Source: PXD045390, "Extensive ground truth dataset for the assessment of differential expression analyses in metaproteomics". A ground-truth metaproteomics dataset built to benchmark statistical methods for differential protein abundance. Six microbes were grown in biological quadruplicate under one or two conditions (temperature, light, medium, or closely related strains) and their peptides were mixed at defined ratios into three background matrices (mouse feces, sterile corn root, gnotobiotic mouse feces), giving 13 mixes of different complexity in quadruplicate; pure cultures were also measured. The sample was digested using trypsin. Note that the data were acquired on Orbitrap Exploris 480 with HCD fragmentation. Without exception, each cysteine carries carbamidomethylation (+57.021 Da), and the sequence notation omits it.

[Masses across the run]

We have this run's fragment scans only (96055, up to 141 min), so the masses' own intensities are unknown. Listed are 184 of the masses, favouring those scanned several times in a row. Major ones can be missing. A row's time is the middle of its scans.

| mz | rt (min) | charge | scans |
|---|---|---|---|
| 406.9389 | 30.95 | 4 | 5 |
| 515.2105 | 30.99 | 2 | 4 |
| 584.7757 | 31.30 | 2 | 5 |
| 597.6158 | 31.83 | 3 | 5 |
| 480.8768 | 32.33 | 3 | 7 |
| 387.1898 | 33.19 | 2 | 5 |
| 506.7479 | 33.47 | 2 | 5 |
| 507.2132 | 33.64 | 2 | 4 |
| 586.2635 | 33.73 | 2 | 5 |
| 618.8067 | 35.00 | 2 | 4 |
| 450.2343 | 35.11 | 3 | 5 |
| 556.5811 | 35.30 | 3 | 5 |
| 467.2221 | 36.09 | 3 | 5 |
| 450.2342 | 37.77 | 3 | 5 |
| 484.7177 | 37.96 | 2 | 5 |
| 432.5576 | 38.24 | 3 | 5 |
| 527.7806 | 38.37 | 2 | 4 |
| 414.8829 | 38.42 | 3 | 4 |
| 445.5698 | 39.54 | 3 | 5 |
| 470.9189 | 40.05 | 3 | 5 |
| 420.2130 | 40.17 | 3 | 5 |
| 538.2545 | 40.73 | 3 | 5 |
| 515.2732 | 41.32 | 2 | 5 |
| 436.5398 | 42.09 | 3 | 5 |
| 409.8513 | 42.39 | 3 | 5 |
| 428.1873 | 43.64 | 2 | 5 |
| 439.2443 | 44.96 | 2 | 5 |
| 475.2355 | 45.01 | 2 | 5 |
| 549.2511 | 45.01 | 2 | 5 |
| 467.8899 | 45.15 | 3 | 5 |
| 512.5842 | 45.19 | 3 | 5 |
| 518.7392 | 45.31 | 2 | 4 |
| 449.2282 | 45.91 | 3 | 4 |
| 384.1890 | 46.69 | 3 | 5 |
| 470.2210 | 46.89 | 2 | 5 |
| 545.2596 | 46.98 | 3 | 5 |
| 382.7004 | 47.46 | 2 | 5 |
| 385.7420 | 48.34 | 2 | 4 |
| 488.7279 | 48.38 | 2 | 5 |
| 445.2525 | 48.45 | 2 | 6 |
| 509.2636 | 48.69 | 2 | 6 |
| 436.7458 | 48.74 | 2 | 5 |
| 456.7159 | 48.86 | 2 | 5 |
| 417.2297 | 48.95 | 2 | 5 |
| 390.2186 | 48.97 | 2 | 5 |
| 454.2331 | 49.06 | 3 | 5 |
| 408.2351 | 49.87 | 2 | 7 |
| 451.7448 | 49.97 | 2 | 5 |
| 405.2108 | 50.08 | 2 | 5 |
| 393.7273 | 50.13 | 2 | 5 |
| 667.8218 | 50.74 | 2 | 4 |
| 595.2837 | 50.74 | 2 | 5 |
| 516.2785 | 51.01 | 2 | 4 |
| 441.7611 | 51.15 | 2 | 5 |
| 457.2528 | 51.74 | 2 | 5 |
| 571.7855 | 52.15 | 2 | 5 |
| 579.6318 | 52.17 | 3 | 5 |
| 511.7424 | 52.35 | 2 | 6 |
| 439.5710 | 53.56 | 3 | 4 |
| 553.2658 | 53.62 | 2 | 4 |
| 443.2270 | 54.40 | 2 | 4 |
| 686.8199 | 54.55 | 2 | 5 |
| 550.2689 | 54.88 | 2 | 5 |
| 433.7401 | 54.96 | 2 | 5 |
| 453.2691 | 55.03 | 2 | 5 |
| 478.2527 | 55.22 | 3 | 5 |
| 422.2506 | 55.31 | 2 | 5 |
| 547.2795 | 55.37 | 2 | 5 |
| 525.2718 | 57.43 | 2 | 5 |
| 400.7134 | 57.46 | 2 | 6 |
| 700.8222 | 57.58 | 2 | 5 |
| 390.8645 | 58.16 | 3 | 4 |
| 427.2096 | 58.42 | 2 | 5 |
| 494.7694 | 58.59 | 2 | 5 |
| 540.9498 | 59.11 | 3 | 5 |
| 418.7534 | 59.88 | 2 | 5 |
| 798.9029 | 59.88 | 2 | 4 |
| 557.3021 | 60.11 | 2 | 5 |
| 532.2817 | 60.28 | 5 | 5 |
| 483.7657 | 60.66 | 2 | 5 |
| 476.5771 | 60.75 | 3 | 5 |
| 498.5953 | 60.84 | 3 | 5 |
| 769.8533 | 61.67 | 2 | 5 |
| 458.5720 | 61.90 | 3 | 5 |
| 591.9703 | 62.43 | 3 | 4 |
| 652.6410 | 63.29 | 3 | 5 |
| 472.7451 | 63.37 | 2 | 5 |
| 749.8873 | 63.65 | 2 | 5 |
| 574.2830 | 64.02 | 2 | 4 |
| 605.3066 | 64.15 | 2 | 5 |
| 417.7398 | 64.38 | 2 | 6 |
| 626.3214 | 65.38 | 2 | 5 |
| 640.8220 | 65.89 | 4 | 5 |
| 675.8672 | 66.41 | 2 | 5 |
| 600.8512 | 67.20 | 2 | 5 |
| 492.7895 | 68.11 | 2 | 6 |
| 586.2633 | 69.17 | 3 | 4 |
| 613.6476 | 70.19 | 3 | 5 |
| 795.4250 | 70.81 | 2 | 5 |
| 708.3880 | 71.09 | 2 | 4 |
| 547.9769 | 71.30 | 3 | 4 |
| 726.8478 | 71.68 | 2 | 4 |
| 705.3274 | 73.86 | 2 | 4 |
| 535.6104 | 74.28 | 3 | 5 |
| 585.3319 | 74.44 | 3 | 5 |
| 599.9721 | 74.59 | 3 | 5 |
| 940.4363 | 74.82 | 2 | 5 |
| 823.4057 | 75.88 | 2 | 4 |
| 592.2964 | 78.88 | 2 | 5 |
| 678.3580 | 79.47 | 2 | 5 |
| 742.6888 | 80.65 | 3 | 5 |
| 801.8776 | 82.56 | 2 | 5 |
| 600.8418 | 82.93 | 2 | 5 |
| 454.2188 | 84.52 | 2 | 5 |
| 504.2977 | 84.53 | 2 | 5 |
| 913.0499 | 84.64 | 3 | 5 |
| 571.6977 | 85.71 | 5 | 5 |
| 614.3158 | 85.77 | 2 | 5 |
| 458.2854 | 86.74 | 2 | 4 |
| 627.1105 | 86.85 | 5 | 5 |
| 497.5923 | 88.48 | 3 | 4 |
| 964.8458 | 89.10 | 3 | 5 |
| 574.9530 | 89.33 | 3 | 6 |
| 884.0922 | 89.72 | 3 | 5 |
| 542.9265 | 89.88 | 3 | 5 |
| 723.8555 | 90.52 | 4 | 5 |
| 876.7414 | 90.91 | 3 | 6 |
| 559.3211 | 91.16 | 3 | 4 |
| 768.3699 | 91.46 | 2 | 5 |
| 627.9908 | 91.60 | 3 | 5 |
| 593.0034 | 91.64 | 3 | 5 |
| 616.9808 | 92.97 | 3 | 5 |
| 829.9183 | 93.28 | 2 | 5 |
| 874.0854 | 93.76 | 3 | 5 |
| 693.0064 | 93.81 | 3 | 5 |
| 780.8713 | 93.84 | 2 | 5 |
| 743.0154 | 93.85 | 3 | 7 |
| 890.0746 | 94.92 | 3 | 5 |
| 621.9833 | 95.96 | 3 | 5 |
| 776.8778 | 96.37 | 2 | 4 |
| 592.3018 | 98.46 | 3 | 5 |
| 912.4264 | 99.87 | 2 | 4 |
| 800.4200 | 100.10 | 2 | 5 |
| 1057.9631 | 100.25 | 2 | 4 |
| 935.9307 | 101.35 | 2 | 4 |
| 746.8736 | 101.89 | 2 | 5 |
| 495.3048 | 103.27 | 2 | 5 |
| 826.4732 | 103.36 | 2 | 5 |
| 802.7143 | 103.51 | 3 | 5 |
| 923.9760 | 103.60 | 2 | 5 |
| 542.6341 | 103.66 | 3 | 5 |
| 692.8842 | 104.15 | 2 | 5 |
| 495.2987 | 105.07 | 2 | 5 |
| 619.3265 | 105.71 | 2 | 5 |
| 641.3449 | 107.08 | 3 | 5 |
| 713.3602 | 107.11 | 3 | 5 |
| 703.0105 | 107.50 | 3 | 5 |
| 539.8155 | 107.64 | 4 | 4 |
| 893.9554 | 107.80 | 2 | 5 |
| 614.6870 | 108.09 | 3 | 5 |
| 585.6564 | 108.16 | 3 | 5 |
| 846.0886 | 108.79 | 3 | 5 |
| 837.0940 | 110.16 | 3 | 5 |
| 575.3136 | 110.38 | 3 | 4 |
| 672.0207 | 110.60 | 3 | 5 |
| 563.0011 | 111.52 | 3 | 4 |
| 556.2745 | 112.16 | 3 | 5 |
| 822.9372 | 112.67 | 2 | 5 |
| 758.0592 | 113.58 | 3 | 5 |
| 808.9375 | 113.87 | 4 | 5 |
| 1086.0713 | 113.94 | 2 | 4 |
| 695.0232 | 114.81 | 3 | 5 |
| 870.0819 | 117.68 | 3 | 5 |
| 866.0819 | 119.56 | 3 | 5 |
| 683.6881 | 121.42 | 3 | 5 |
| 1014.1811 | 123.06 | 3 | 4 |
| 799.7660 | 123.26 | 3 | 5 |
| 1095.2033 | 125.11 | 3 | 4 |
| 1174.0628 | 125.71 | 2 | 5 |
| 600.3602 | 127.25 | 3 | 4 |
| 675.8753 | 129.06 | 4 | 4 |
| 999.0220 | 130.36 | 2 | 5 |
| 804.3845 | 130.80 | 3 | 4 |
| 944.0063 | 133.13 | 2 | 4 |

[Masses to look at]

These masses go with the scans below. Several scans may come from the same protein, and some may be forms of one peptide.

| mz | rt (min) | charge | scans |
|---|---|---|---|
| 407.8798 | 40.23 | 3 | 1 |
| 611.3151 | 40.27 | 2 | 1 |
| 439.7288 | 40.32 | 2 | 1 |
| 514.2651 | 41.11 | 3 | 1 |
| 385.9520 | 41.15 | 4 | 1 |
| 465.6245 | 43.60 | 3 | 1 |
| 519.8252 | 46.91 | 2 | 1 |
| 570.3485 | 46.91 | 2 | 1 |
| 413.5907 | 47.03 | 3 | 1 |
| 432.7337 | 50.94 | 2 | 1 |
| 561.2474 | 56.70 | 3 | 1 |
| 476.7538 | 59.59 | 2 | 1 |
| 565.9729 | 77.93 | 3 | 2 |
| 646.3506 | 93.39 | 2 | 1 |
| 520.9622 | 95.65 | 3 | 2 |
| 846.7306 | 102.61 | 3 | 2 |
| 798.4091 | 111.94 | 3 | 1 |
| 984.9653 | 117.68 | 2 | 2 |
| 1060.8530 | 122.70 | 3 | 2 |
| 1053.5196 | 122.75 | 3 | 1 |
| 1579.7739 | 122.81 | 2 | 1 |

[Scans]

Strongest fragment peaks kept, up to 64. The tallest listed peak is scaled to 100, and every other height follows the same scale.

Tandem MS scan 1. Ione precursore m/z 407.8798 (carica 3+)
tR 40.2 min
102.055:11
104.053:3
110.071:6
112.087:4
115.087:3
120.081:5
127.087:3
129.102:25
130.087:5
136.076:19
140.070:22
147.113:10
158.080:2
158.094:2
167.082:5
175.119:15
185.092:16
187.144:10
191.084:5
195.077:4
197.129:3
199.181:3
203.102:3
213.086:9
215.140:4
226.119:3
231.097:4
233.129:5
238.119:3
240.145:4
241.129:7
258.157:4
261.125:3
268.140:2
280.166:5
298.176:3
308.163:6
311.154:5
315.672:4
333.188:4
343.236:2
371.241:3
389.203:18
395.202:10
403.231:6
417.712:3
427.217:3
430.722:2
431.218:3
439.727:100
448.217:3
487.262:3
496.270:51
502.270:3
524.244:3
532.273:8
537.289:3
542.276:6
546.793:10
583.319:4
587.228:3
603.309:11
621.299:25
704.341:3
Peak annotations: 175.119 y1, 395.202 y3, 524.244 y4, 621.299 y5, 311.154 y5++, 389.203 y6++, 439.727 y7++, 496.270 y8++, 546.793 y9++, 231.097 b2, 158.094 y1-NH3, 430.722 y7-H2O++, 431.218 y7-NH3++, 487.262 y8-H2O++, 213.086 b2-H2O, 427.217 b4-H2O, 583.319 b5-H2O, 102.055 a1, 203.102 a2, 187.144 internal-TI-CO, 197.129 internal-TI-H2O, 215.140 internal-TI, 240.145 internal-TR-H2O, 258.157 internal-TR, 371.241 internal-ITR, 112.087 imm R-NH3, 136.076 imm Y
Candidate: ETITRPEGYR (confidence 0.99)
Source protein: OmpA family protein (RL2752, Q1MFN3, Rhizobium johnstonii)

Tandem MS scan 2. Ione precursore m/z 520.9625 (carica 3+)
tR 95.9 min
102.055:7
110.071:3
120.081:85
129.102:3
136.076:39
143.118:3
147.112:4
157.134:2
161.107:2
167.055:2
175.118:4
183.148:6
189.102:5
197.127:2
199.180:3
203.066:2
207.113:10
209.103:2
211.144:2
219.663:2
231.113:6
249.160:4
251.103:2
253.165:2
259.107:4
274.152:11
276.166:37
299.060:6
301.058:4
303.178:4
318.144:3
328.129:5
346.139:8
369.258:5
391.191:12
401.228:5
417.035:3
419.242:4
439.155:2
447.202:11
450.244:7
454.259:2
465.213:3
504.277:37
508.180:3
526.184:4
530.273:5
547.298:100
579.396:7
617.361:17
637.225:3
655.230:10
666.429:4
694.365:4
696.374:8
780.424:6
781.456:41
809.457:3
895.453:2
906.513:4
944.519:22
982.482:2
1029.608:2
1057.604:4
Peak annotations: 175.118 y1, 276.166 y2, 391.191 y3, 504.277 y4, 617.361 y5, 780.424 y6, 895.453 y7, 982.482 y8, 369.258 b3, 579.396 b5, 666.429 b6, 781.456 b7, 944.519 b8, 1057.604 b9, 253.165 b2-NH3, 1029.608 a9, 136.076 imm Y
Candidate: LRVPLSDYIIDTR (confidence 0.99)
Source protein: OmpA family protein (RL2752, Q1MFN3, Rhizobium johnstonii)
Looks chimeric with: HADDSEPLSMLAFK/3 at m/z 520.92, with 147.112 y1, 209.103 b2, 439.155 b4, 655.230 b6, 696.374 y6, 809.457 y7, 906.513 y8

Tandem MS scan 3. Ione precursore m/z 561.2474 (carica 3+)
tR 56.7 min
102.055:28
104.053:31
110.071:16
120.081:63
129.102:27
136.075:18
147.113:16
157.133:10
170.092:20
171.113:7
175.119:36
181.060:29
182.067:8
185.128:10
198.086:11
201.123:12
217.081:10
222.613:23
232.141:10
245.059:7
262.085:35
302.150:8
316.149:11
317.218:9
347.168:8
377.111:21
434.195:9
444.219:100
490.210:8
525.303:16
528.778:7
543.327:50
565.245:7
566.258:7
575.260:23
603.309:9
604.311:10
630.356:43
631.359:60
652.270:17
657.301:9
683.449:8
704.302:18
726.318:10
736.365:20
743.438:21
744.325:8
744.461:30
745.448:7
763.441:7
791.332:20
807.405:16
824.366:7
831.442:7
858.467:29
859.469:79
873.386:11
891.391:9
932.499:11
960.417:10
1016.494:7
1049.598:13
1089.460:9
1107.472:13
Peak annotations: 175.119 y1, 347.168 y3, 444.219 y4, 222.613 y4++, 575.260 y5, 704.302 y6, 791.332 y7, 657.301 b6, 744.325 b7, 891.391 b8, 1107.472 b10, 726.318 b7-H2O, 873.386 b8-H2O, 960.417 b9-H2O, 1089.460 b10-H2O, 102.055 imm E, 104.053 imm M, 110.071 imm H, 120.081 imm F, 136.075 imm Y
Candidate: VYHAGESFSEMPGDR (confidence 0.99)
Source protein: Conserved hypothetical exported protein (RL3228, Q1MEB1, Rhizobium johnstonii)
Looks chimeric with: NM[+15.9949]DLSPTGIR/2 at m/z 560.28, with 262.085 b2, 377.111 b3, 543.327 y5, 630.356 y6, 743.438 y7, 858.467 y8

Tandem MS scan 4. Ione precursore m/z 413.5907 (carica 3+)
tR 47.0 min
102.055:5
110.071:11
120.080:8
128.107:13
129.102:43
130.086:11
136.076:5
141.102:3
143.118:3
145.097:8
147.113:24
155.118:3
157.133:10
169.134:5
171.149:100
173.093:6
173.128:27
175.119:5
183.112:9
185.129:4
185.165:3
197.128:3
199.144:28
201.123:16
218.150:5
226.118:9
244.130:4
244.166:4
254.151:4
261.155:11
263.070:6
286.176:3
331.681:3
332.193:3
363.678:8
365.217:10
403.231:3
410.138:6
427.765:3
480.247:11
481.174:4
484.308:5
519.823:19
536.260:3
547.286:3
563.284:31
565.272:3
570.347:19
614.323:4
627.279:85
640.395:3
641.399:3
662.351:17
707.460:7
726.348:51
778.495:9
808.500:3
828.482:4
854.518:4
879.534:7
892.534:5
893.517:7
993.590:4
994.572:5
Peak annotations: 147.113 y1, 261.155 y2, 332.193 y3, 403.231 y4, 854.518 y8, 427.765 y8++, 519.823 y10++, 570.347 y11++, 201.123 b2, 484.308 b5, 129.102 y1-H2O, 130.086 y1-NH3, 244.130 y2-NH3, 183.112 b2-H2O, 254.151 b3-H2O, 173.128 a2, 244.166 a3, 286.176 internal-TAL
Candidate: VTALVRPVAANK (confidence 0.99)
Source protein: OmpA family protein (RL2752, Q1MFN3, Rhizobium johnstonii)
Looks chimeric with: VVM[+15.9949]DFAK/2 at m/z 413.21, with 199.144 b2, 218.150 y2, 365.217 y3, 480.247 y4, 627.279 y5, 726.348 y6

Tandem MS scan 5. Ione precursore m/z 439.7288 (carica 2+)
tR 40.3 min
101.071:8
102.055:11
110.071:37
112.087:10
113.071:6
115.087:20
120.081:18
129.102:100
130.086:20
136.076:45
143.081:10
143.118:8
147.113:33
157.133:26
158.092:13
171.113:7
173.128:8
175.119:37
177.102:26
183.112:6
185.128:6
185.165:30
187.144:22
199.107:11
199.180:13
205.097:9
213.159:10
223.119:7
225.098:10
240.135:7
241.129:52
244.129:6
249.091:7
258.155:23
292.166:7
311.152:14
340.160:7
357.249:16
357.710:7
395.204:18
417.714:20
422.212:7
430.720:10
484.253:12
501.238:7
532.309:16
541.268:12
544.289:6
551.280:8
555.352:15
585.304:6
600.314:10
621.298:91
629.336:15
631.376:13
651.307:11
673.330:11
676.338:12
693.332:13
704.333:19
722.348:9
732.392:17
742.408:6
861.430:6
Compared with scan 1, the neutral mass is about 343.17 Da lighter. Recurring here: that scan's y1, y3, y5 and y5++.
Peak annotations: 175.119 y1, 395.204 y3, 621.298 y5, 311.152 y5++, 258.155 b2, 484.253 b4, 541.268 b5, 704.333 b6, 158.092 y1-NH3, 241.129 b2-NH3, 676.338 a6, 430.720 p-H2O++, 102.055 imm E, 112.087 imm R-NH3, 136.076 imm Y
Candidate: TRPEGYR (confidence 0.80)
Source protein: OmpA family protein (RL2752, Q1MFN3, Rhizobium johnstonii), if the peptide is right

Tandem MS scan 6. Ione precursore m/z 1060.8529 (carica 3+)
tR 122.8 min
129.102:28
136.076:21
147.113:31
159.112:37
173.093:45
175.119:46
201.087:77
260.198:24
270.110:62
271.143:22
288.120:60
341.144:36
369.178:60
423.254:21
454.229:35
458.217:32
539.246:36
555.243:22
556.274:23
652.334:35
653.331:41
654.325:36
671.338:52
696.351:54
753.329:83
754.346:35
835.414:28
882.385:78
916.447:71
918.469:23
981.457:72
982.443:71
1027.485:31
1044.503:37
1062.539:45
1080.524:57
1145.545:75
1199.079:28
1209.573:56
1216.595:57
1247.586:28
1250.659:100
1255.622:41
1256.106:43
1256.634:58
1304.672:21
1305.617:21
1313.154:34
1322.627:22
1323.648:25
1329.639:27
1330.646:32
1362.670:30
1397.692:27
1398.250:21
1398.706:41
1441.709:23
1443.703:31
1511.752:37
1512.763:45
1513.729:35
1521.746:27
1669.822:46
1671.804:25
Peak annotations: 147.113 y1, 260.198 y2, 423.254 y3, 696.351 y6, 916.447 y8, 1044.503 y9, 1145.545 y10, 1216.595 y11, 1443.703 y13, 1669.822 y15, 835.414 y15++, 1199.079 y22++, 1255.622 y23++, 1397.692 y26++, 201.087 b2, 288.120 b3, 458.217 b5, 671.338 b7, 1511.752 b15, 129.102 y1-H2O, 1027.485 y9-NH3, 918.469 y17-H2O++, 270.110 b3-H2O, 369.178 b4-H2O, 555.243 b6-NH3, 653.331 b7-H2O, 173.093 a2, 341.144 internal-PEN, 454.229 internal-PENL, 136.076 imm Y, 1512.763 b15 13C
Candidate: AESVANVLSDVYGIAPENLATQGYGESYLK and a sodium ion in place of a proton (+21.982 Da), position not fixed by the fragments (confidence 0.90)
Source protein: OmpA family protein (RL2752, Q1MFN3, Rhizobium johnstonii)

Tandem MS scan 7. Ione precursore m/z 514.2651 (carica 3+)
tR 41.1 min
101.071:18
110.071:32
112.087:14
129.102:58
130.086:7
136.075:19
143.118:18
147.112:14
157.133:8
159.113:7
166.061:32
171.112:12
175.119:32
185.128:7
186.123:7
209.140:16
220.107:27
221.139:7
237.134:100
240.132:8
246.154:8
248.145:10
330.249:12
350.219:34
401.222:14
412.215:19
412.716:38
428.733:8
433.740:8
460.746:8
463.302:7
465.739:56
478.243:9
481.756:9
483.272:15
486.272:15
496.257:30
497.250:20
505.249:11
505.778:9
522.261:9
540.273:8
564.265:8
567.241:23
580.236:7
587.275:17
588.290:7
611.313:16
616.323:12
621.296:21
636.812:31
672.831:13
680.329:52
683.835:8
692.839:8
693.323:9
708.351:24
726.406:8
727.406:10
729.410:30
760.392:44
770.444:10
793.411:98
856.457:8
Peak annotations: 175.119 y1, 621.296 y5, 611.313 y10++, 460.746 b7++, 683.835 b11++, 112.087 imm R-NH3, 136.075 imm Y
Candidate: YRETITRPEGYR (confidence 0.90)
Source protein: OmpA family protein (RL2752, Q1MFN3, Rhizobium johnstonii)

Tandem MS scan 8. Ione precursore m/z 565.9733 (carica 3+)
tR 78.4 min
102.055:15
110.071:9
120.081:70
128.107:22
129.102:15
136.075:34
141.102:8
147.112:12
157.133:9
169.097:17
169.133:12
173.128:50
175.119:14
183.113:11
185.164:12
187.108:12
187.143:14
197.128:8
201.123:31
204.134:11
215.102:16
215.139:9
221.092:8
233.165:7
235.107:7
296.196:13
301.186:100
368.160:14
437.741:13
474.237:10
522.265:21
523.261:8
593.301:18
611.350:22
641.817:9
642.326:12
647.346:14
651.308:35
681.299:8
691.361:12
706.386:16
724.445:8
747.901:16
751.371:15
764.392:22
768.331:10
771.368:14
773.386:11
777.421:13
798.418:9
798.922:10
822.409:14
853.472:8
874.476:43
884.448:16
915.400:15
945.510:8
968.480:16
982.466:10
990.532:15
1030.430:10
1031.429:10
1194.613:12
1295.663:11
Peak annotations: 147.112 y1, 204.134 y2, 301.186 y3, 611.350 y6, 853.472 y8, 990.532 y9, 641.817 y11++, 691.361 y12++, 747.901 y13++, 798.418 y14++, 201.123 b2, 1295.663 b11, 129.102 y1-H2O, 187.108 y2-NH3, 183.113 b2-H2O, 296.196 b3-H2O, 173.128 a2, 102.055 imm E, 110.071 imm H, 136.075 imm Y, 798.922 y14++ 13C
Candidate: VTLVYEHELPNVPGK as its M+1 isotope (confidence 0.99)
Source protein: Conserved hypothetical exported protein (RL3228, Q1MEB1, Rhizobium johnstonii)

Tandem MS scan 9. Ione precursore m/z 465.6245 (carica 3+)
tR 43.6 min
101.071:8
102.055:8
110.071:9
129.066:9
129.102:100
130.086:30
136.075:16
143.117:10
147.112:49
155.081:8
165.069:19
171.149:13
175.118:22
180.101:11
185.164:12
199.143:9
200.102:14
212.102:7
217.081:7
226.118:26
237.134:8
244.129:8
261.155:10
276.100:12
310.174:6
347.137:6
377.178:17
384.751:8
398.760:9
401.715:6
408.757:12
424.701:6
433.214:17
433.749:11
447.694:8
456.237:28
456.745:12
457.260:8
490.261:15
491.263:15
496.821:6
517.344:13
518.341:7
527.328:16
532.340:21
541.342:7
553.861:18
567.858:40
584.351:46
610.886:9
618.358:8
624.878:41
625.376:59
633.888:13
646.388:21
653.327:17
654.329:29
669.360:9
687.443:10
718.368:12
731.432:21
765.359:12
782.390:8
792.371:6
Peak annotations: 147.112 y1, 261.155 y2, 541.342 b5, 398.760 b7++, 496.821 b9++, 532.340 b10++, 567.858 b11++, 624.878 b12++, 129.102 y1-H2O, 130.086 y1-NH3, 244.129 y2-NH3, 625.376 b12++ 13C
Candidate: RVTALVRPVAANK (confidence 0.99)
Source protein: OmpA family protein (RL2752, Q1MFN3, Rhizobium johnstonii)
Looks chimeric with: GAAM[+15.9949]GPAALR/2 at m/z 465.74, with 129.066 b2, 175.118 y1, 200.102 b3, 347.137 b4, 527.328 y5, 584.351 y6

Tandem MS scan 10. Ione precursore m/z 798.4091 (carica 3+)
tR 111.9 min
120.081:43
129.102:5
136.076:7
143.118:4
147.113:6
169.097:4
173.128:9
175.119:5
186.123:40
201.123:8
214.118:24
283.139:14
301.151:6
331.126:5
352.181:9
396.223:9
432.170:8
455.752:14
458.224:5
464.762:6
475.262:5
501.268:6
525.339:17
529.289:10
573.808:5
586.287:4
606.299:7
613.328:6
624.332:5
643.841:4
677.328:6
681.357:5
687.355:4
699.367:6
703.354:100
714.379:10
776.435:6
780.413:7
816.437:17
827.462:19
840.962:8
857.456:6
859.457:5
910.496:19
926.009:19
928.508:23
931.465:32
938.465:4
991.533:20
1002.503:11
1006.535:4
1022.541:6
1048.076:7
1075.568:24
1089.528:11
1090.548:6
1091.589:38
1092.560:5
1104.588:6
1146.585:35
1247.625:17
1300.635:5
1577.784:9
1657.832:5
Peak annotations: 175.119 y1, 475.262 y4, 606.299 y5, 703.354 y6, 352.181 y6++, 816.437 y7, 931.465 y8, 1002.503 y9, 1089.528 y10, 613.328 b5, 714.379 b6, 827.462 b7, 928.508 b8, 464.762 b8++, 1075.568 b9, 573.808 b10++, 624.332 b11++, 1577.784 b15, 1300.635 y13-H2O, 910.496 b8-H2O, 455.752 b8-H2O++, 529.289 b9-H2O++, 643.841 b12-H2O++, 687.355 b13-H2O++, 283.139 internal-TQA-H2O, 301.151 internal-TQA, 331.126 internal-GSAD, 120.081 imm F
Candidate: RIDLDTITFATGSADIPMTQAR (confidence 0.99)
Source protein: OmpA family protein (RL2752, Q1MFN3, Rhizobium johnstonii)

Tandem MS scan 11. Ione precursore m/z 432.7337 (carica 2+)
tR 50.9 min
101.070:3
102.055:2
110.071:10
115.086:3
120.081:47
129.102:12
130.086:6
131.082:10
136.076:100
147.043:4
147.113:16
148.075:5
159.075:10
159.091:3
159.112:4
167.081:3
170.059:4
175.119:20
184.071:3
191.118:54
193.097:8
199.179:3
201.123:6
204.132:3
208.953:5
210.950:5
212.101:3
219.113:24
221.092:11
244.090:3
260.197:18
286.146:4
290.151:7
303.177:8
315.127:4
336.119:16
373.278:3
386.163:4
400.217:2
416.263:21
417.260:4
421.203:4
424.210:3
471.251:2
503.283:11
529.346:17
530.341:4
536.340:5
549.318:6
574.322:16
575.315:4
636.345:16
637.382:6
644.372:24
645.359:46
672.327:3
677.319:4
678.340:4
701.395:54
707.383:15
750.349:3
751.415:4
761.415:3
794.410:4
Peak annotations: 175.119 y1, 303.177 y2, 416.263 y3, 529.346 y4, 644.372 y5, 701.395 y6, 221.092 b2, 336.119 b3, 193.097 a2, 101.070 imm Q, 136.076 imm Y
Candidate: YGDIIQR (confidence 0.99)
Source protein: OmpA family protein (RL2752, Q1MFN3, Rhizobium johnstonii)
Looks chimeric with: AFAAGADLK/2 at m/z 432.24, with 147.113 y1, 219.113 b2, 260.197 y2, 290.151 b3, 503.283 y5, 574.322 y6, 645.359 y7

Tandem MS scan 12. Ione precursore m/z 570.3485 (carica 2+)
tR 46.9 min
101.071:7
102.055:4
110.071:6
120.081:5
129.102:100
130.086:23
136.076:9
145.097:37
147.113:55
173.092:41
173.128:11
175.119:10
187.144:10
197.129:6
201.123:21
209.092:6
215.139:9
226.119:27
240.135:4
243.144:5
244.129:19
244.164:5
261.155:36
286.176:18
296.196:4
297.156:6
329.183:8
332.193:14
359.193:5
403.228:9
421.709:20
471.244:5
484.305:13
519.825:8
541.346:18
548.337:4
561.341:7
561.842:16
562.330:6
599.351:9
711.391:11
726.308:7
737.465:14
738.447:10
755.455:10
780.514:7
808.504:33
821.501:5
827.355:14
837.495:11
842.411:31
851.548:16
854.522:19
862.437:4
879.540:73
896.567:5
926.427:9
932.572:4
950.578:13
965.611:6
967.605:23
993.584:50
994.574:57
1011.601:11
Relative to scan 4, this peptide measures about 99.07 Da lighter. The peaks in common include scan 4's y1, y2, y3, y4, y8 and y10++.
Peak annotations: 147.113 y1, 261.155 y2, 332.193 y3, 403.228 y4, 599.351 y6, 755.455 y7, 854.522 y8, 967.605 y9, 484.305 y9++, 519.825 y10++, 173.092 b2, 286.176 b3, 541.346 b5, 737.465 b7, 808.504 b8, 879.540 b9, 993.584 b10, 129.102 y1-H2O, 130.086 y1-NH3, 243.144 y2-H2O, 244.129 y2-NH3, 837.495 y8-NH3, 950.578 y9-NH3, 145.097 a2, 780.514 a8, 851.548 a9, 561.341 p-H2O++, 197.129 internal-PV
Candidate: TALVRPVAANK (confidence 0.99)
Source protein: OmpA family protein (RL2752, Q1MFN3, Rhizobium johnstonii)

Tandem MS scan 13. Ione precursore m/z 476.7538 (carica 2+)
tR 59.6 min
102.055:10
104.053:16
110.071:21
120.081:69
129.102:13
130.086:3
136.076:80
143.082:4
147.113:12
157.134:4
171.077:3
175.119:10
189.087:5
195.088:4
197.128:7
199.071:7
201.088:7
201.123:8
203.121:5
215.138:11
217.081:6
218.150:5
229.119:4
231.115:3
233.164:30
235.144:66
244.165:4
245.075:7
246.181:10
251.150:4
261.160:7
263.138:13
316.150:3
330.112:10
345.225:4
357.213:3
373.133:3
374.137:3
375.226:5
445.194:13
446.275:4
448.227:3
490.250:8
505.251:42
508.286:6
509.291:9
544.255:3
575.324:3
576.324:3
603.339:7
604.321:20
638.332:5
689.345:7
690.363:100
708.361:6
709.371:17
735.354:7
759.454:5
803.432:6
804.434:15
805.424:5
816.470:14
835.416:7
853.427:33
Peak annotations: 147.113 y1, 246.181 y2, 375.226 y3, 490.250 y4, 603.339 y5, 690.363 y6, 853.427 y7, 263.138 b2, 129.102 y1-H2O, 130.086 y1-NH3, 357.213 y3-H2O, 835.416 y7-H2O, 235.144 a2, 201.123 internal-SL, 229.119 internal-LD, 245.075 internal-DE, 316.150 internal-SLD, 445.194 internal-SLDE, 102.055 imm E, 136.076 imm Y
Candidate: VYSLDEVK (confidence 0.99)
Source protein: OmpA family protein (RL2752, Q1MFN3, Rhizobium johnstonii)
Looks chimeric with: ESMVGSWR/2 at m/z 476.22, with 175.119 y1, 217.081 b2, 448.227 y3, 505.251 y4, 604.321 y5, 735.354 y6

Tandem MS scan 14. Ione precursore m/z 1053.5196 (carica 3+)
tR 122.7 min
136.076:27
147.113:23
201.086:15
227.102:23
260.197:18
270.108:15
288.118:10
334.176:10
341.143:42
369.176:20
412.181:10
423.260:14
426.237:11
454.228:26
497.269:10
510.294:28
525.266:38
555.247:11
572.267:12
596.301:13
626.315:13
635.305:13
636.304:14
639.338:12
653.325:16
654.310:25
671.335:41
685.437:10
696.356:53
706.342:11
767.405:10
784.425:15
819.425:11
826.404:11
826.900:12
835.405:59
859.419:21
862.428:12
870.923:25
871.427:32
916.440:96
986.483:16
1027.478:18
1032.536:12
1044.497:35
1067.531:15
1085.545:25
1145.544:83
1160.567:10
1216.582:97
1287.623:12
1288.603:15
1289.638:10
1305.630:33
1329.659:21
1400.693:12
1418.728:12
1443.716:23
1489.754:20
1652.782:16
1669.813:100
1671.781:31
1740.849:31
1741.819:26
Relative to scan 6, the neutral mass is about 22.00 Da lighter. Recurring here: that scan's y6, y8, y9, y10, y11, y13, y15 and y15++. Moved by the same mass: scan 6's b15 to 1489.754.
Peak annotations: 147.113 y1, 260.197 y2, 423.260 y3, 510.294 y4, 639.338 y5, 696.356 y6, 859.419 y7, 916.440 y8, 1044.497 y9, 1145.544 y10, 1216.582 y11, 1329.659 y12, 1443.716 y13, 1669.813 y15, 835.405 y15++, 1740.849 y16, 870.923 y16++, 201.086 b2, 288.118 b3, 572.267 b6, 671.335 b7, 784.425 b8, 986.483 b10, 1085.545 b11, 1305.630 b13, 1418.728 b14, 1489.754 b15, 1027.478 y9-NH3, 1652.782 y15-NH3, 826.404 y15-H2O++, 826.900 y15-NH3++, 270.108 b3-H2O, 369.176 b4-H2O, 555.247 b6-NH3, 653.325 b7-H2O, 654.310 b7-NH3, 1067.531 b11-H2O, 1287.623 b13-H2O, 1288.603 b13-NH3, 1400.693 b14-H2O, 227.102 internal-PE, 334.176 internal-YGI, 341.143 internal-PEN, 412.181 internal-APEN, 454.228 internal-PENL, 525.266 internal-PENLA, 626.315 internal-PENLAT, 136.076 imm Y, 871.427 y16++ 13C
Candidate: AESVANVLSDVYGIAPENLATQGYGESYLK (confidence 0.99)
Source protein: OmpA family protein (RL2752, Q1MFN3, Rhizobium johnstonii)

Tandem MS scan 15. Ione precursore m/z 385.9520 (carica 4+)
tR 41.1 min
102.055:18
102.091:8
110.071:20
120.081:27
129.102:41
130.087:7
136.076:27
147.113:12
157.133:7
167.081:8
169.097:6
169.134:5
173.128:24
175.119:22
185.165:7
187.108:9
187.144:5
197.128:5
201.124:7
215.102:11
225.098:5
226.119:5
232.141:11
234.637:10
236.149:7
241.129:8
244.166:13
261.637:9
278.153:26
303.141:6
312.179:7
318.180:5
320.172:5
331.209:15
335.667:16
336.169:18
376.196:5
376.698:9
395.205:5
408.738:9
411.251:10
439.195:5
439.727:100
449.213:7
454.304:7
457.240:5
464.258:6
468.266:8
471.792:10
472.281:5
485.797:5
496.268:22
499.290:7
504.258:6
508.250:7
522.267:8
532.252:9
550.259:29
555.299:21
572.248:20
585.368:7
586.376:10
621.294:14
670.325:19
Relative to scan 1, the neutral mass is about 319.16 Da heavier. The peaks in common include that scan's y1, y3, y5, y7++ and y8++. Moved by the same mass: scan 1's b2 to 550.259 (b4 here).
Peak annotations: 175.119 y1, 395.205 y3, 621.294 y5, 439.727 y7++, 496.268 y8++, 320.172 b2, 449.213 b3, 550.259 b4, 303.141 b2-NH3, 532.252 b4-H2O, 522.267 a4, 102.055 imm E, 136.076 imm Y
Candidate: YRETITRPEGYR (confidence 0.99)
Source protein: OmpA family protein (RL2752, Q1MFN3, Rhizobium johnstonii)

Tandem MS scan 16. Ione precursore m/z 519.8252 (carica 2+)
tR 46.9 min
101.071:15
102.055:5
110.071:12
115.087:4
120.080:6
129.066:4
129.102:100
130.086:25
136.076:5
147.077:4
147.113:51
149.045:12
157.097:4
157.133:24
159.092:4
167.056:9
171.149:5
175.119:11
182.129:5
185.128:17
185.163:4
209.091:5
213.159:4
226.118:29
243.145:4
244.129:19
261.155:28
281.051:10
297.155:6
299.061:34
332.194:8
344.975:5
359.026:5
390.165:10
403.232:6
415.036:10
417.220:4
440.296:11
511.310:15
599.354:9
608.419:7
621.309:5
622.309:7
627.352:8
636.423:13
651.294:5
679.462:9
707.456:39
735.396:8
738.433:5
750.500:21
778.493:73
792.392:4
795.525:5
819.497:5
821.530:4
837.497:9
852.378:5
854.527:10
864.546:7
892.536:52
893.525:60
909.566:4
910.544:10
Compared with scan 12, the neutral mass is about 101.05 Da lighter. Recurring here: that scan's y1, y2, y3, y4, y6 and y8. Moved by the same mass: that scan's b3 to 185.128 (b2 here), b5 to 440.296 (b4 here), b7 to 636.423 (b6 here), b8 to 707.456 (b7 here), b9 to 778.493 (b8 here).
Peak annotations: 147.113 y1, 261.155 y2, 332.194 y3, 403.232 y4, 599.354 y6, 854.527 y8, 185.128 b2, 440.296 b4, 636.423 b6, 707.456 b7, 778.493 b8, 892.536 b9, 129.102 y1-H2O, 130.086 y1-NH3, 243.145 y2-H2O, 244.129 y2-NH3, 738.433 y7-NH3, 837.497 y8-NH3, 157.133 a2, 608.419 a6, 679.462 a7, 750.500 a8, 864.546 a9, 511.310 p-NH3++, 185.163 internal-LV-CO, 213.159 internal-LV
Candidate: ALVRPVAANK (confidence 0.99)
Source protein: OmpA family protein (RL2752, Q1MFN3, Rhizobium johnstonii)

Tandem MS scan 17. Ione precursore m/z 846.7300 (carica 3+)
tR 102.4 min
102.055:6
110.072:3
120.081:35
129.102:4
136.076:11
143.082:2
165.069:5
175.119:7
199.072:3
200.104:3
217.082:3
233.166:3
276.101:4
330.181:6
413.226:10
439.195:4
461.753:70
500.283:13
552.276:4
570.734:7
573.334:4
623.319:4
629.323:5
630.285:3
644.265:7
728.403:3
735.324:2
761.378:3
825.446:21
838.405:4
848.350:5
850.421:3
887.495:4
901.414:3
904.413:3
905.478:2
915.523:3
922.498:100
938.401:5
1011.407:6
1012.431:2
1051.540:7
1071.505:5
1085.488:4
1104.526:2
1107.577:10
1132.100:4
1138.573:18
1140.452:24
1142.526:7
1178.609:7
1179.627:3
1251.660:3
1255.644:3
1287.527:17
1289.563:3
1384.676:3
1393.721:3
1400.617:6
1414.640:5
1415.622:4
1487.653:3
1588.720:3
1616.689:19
Peak annotations: 175.119 y1, 500.283 y4, 629.323 y5, 728.403 y6, 825.446 y7, 413.226 y7++, 922.498 y8, 461.753 y8++, 1051.540 y9, 1138.573 y10, 1251.660 y11, 848.350 b7, 1011.407 b8, 1140.452 b9, 570.734 b9++, 1287.527 b10, 644.265 b10++, 1400.617 b11, 1487.653 b12, 1616.689 b13, 905.478 y8-NH3, 735.324 b12-H2O++, 199.072 internal-SE-H2O, 217.082 internal-SE, 102.055 imm E, 120.081 imm F, 136.076 imm Y
Candidate: SDPNRDYYEFLSEPPVEPVER (confidence 0.99)
Source protein: OmpA family protein (RL2752, Q1MFN3, Rhizobium johnstonii)
Looks chimeric with: VSISQAGYNTVGDLLR/2 at m/z 846.95, with 573.334 y5, 887.495 y8, 1107.577 y10, 1178.609 y11

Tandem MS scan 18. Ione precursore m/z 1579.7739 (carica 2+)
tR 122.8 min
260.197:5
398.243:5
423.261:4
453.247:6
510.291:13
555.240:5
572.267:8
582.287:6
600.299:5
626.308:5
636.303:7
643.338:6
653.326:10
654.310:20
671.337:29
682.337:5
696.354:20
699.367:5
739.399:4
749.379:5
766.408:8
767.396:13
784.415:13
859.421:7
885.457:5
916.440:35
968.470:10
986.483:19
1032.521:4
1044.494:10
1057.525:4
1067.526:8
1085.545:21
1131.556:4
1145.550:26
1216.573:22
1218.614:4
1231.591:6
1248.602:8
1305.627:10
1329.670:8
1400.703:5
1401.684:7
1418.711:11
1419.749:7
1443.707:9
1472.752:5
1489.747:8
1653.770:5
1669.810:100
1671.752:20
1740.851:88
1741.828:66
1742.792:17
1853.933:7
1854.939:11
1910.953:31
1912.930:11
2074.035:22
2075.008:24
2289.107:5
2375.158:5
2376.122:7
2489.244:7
Same neutral mass as scan 14, at another charge and at about the same time. Recurring here: that scan's y8, y9, y10, y11, y12, y13, y15 and y16.
Peak annotations: 260.197 y2, 423.261 y3, 510.291 y4, 696.354 y6, 859.421 y7, 916.440 y8, 1044.494 y9, 1145.550 y10, 1216.573 y11, 1329.670 y12, 1443.707 y13, 1669.810 y15, 1740.851 y16, 1853.933 y17, 1910.953 y18, 2074.035 y19, 2375.158 y22, 572.267 b6, 671.337 b7, 784.415 b8, 986.483 b10, 1085.545 b11, 1248.602 b12, 1305.627 b13, 1418.711 b14, 1489.747 b15, 555.240 b6-NH3, 653.326 b7-H2O, 654.310 b7-NH3, 766.408 b8-H2O, 767.396 b8-NH3, 968.470 b10-H2O, 1067.526 b11-H2O, 1231.591 b12-NH3, 1400.703 b14-H2O, 1401.684 b14-NH3, 1472.752 b15-NH3, 643.338 a7, 398.243 internal-ANVL, 1854.939 y17 13C
Candidate: AESVANVLSDVYGIAPENLATQGYGESYLK (confidence 0.99)
Source protein: OmpA family protein (RL2752, Q1MFN3, Rhizobium johnstonii)

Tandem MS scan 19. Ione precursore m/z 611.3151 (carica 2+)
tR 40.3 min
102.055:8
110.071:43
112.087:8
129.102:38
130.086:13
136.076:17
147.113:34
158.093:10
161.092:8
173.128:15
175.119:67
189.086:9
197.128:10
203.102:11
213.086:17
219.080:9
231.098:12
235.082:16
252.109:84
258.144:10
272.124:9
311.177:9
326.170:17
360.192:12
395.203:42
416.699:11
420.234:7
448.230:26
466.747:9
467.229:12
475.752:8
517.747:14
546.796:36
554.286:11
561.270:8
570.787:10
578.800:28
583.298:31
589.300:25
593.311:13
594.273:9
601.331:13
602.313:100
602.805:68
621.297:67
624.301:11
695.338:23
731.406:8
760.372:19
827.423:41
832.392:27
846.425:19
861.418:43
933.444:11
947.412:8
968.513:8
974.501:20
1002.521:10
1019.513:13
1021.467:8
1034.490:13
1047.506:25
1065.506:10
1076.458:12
The same neutral mass as scan 1, in a different charge state and at about the same time. Shared peaks include scan 1's b2, y1, y3, y5 and y9++.
Peak annotations: 175.119 y1, 395.203 y3, 621.297 y5, 546.796 y9++, 231.098 b2, 601.331 b5, 827.423 b7, 1047.506 b9, 158.093 y1-NH3, 760.372 y6-NH3, 861.418 y7-NH3, 974.501 y8-NH3, 213.086 b2-H2O, 326.170 b3-H2O, 102.055 a1, 203.102 a2, 1019.513 a9, 602.313 p-H2O++, 602.805 p-NH3++, 112.087 imm R-NH3, 136.076 imm Y
Candidate: ETITRPEGYR (confidence 0.95)
Source protein: OmpA family protein (RL2752, Q1MFN3, Rhizobium johnstonii)

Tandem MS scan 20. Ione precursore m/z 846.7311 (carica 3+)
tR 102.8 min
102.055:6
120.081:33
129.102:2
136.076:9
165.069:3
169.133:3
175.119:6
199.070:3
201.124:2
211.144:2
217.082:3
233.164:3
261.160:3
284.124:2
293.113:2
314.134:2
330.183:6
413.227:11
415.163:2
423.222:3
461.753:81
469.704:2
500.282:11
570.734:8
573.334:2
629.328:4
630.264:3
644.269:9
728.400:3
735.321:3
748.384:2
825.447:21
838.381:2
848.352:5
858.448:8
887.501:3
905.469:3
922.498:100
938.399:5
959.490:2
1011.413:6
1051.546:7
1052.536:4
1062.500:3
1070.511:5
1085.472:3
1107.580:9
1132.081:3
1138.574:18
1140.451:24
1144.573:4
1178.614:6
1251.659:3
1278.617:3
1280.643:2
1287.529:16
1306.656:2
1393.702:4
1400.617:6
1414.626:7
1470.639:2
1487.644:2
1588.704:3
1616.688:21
Same precursor as scan 17 and at about the same time. Shared peaks include scan 17's y6, y7, y7++, y8, y8++, y9, y10 and y11.
Peak annotations: 175.119 y1, 500.282 y4, 629.328 y5, 728.400 y6, 825.447 y7, 413.227 y7++, 922.498 y8, 461.753 y8++, 1051.546 y9, 1138.574 y10, 1251.659 y11, 848.352 b7, 1011.413 b8, 1140.451 b9, 570.734 b9++, 1287.529 b10, 644.269 b10++, 1400.617 b11, 1487.644 b12, 1616.688 b13, 905.469 y8-NH3, 735.321 b12-H2O++, 199.070 internal-SE-H2O, 201.124 internal-LS, 217.082 internal-SE, 233.164 internal-FL-CO, 261.160 internal-FL, 293.113 internal-YE, 314.134 internal-SEP, 423.222 internal-EPPV, 102.055 imm E, 120.081 imm F, 136.076 imm Y
Candidate: SDPNRDYYEFLSEPPVEPVER (confidence 0.99)
Source protein: OmpA family protein (RL2752, Q1MFN3, Rhizobium johnstonii)
Looks chimeric with: VSISQAGYNTVGDLLR/2 at m/z 846.95, with 573.334 y5, 1107.580 y10, 1178.614 y11, 1393.702 y13

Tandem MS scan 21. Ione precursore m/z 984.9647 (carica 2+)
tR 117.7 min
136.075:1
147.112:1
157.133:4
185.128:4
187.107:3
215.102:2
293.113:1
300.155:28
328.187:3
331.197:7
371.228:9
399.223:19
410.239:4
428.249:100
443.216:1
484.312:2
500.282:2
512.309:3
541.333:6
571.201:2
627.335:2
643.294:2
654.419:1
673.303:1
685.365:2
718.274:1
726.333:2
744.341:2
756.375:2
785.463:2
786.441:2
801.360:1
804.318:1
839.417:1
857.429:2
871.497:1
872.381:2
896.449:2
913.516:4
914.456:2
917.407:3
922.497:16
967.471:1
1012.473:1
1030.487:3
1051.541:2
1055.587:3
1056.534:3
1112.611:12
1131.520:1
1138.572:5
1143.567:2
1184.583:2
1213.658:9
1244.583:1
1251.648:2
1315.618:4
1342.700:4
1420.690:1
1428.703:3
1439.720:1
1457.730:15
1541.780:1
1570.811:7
Compared with scan 17, this peptide measures about 569.25 Da lighter. Shared peaks include that scan's y4, y8, y9, y10 and y11. Moved by the same mass: scan 17's b9 to 571.201 (b4 here), b10 to 718.274 (b5 here).
Peak annotations: 500.282 y4, 922.497 y8, 1051.541 y9, 1138.572 y10, 1251.648 y11, 571.201 b4, 718.274 b5, 136.075 imm Y
Candidate: DYYEFLSEPPVEPVER (confidence 0.90)
Source protein: OmpA family protein (RL2752, Q1MFN3, Rhizobium johnstonii)

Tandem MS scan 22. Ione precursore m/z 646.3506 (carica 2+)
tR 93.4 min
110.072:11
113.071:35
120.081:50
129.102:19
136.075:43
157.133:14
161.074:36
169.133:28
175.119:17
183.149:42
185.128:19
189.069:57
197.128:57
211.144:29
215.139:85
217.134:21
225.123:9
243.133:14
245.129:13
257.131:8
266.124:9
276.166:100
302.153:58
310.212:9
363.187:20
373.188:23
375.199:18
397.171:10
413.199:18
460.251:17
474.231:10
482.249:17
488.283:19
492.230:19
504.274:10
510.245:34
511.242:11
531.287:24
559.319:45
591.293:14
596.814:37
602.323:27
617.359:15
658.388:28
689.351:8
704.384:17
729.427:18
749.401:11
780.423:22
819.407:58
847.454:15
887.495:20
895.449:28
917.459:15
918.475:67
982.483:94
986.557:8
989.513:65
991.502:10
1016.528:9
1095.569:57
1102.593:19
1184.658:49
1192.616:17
Relative to scan 2, this peptide measures about 269.18 Da lighter. The peaks in common include scan 2's y1, y2, y4, y5, y6, y7 and y8. Moved by the same mass: that scan's b5 to 310.212 (b3 here).
Peak annotations: 175.119 y1, 276.166 y2, 504.274 y4, 617.359 y5, 780.423 y6, 895.449 y7, 982.483 y8, 1095.569 y9, 1192.616 y10, 596.814 y10++, 197.128 b2, 310.212 b3, 1016.528 b9, 169.133 a2, 413.199 internal-PLSD, 689.351 internal-PLSDYI, 136.075 imm Y
Candidate: VPLSDYIIDTR (confidence 0.99)
Source protein: OmpA family protein (RL2752, Q1MFN3, Rhizobium johnstonii)
Looks chimeric with: ELPFAGHPTVGTAVALAER/3 at m/z 646.02, with 243.133 b2, 375.199 y3, 488.283 y4, 559.319 y5, 658.388 y6, 729.427 y7, 887.495 y9, 986.557 y10, 1184.658 y12

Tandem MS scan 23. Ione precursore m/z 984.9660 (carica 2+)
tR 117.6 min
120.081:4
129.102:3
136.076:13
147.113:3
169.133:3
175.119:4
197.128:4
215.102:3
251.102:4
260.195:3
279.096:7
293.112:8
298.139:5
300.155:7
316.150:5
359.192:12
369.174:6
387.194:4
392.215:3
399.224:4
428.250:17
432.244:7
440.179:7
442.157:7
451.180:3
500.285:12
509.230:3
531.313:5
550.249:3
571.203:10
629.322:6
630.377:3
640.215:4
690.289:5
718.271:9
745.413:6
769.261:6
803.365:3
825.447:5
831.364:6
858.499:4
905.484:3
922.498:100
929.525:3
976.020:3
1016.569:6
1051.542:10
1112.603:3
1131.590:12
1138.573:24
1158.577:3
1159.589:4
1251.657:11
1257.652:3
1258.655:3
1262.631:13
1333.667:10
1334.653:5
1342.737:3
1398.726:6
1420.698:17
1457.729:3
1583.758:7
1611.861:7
Same precursor as scan 21 and at about the same time. The peaks in common include that scan's b4, b5, y4, y8, y9, y10 and y11.
Peak annotations: 175.119 y1, 500.285 y4, 629.322 y5, 825.447 y7, 922.498 y8, 1051.542 y9, 1138.573 y10, 1251.657 y11, 1398.726 y12, 279.096 b2, 442.157 b3, 571.203 b4, 718.271 b5, 251.102 a2, 169.133 internal-PV-CO, 197.128 internal-PV, 293.112 internal-YE, 440.179 internal-YEF, 120.081 imm F, 136.076 imm Y
Candidate: DYYEFLSEPPVEPVER (confidence 0.99)
Source protein: OmpA family protein (RL2752, Q1MFN3, Rhizobium johnstonii)
Looks chimeric with: VDTAYSAMDSAIDVVGDIK/2 at m/z 985.47, with 147.113 y1, 215.102 b2, 260.195 y2, 316.150 b3, 432.244 y4, 531.313 y5, 550.249 b5, 745.413 y7, 929.525 y9, 1016.569 y10, 1131.590 y11, 1262.631 y12, 1333.667 y13, 1420.698 y14, 1583.758 y15

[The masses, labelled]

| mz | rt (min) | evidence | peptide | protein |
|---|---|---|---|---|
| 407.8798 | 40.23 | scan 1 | ETITRPEGYR | OmpA family protein (Q1MFN3) |
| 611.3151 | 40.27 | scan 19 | ETITRPEGYR | OmpA family protein (Q1MFN3) |
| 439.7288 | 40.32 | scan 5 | TRPEGYR (uncertain) | OmpA family protein (Q1MFN3), if the peptide is right |
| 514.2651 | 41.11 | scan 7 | YRETITRPEGYR | OmpA family protein (Q1MFN3) |
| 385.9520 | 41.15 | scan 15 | YRETITRPEGYR | OmpA family protein (Q1MFN3) |
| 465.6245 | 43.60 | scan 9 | RVTALVRPVAANK | OmpA family protein (Q1MFN3) |
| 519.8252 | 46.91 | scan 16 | ALVRPVAANK | OmpA family protein (Q1MFN3) |
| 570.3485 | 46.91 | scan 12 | TALVRPVAANK | OmpA family protein (Q1MFN3) |
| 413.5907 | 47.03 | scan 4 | VTALVRPVAANK | OmpA family protein (Q1MFN3) |
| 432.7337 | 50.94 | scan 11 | YGDIIQR | OmpA family protein (Q1MFN3) |
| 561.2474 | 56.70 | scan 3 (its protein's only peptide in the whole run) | VYHAGESFSEMPGDR | Conserved hypothetical exported protein (Q1MEB1) (rests on one peptide) |
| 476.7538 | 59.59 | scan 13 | VYSLDEVK | OmpA family protein (Q1MFN3) |
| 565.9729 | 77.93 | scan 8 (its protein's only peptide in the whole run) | VTLVYEHELPNVPGK as its M+1 isotope | Conserved hypothetical exported protein (Q1MEB1) (rests on one peptide) |
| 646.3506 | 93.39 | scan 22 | VPLSDYIIDTR | OmpA family protein (Q1MFN3) |
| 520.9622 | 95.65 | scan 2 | LRVPLSDYIIDTR | OmpA family protein (Q1MFN3) |
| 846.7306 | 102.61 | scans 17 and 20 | SDPNRDYYEFLSEPPVEPVER | OmpA family protein (Q1MFN3) |
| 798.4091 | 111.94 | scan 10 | RIDLDTITFATGSADIPMTQAR | OmpA family protein (Q1MFN3) |
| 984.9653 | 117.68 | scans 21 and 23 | DYYEFLSEPPVEPVER | OmpA family protein (Q1MFN3) |
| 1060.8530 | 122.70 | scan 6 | AESVANVLSDVYGIAPENLATQGYGESYLK, carrying a sodium ion in place of a proton (+21.982 Da) at an undetermined site | OmpA family protein (Q1MFN3) |
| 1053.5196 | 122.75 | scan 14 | AESVANVLSDVYGIAPENLATQGYGESYLK | OmpA family protein (Q1MFN3) |
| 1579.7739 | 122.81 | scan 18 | AESVANVLSDVYGIAPENLATQGYGESYLK | OmpA family protein (Q1MFN3) |

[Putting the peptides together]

- Scans 1, 2, 4, 6, 7, 9, 10, 11, 12, 13, 14, 15, 16, 17, 18, 19, 20, 21, 22 and 23: 14 peptides of OmpA family protein (RL2752, Q1MFN3, Rhizobium johnstonii). These scans cover residues 490-501, 509-515, 554-595, 606-627, 671-700 and 717-729 of its 729 residues. Scan 5 may belong here too.
- Scans 3 and 8: 2 peptides of Conserved hypothetical exported protein (RL3228, Q1MEB1, Rhizobium johnstonii). These scans cover residues 30-44 and 90-104 of its 138 residues.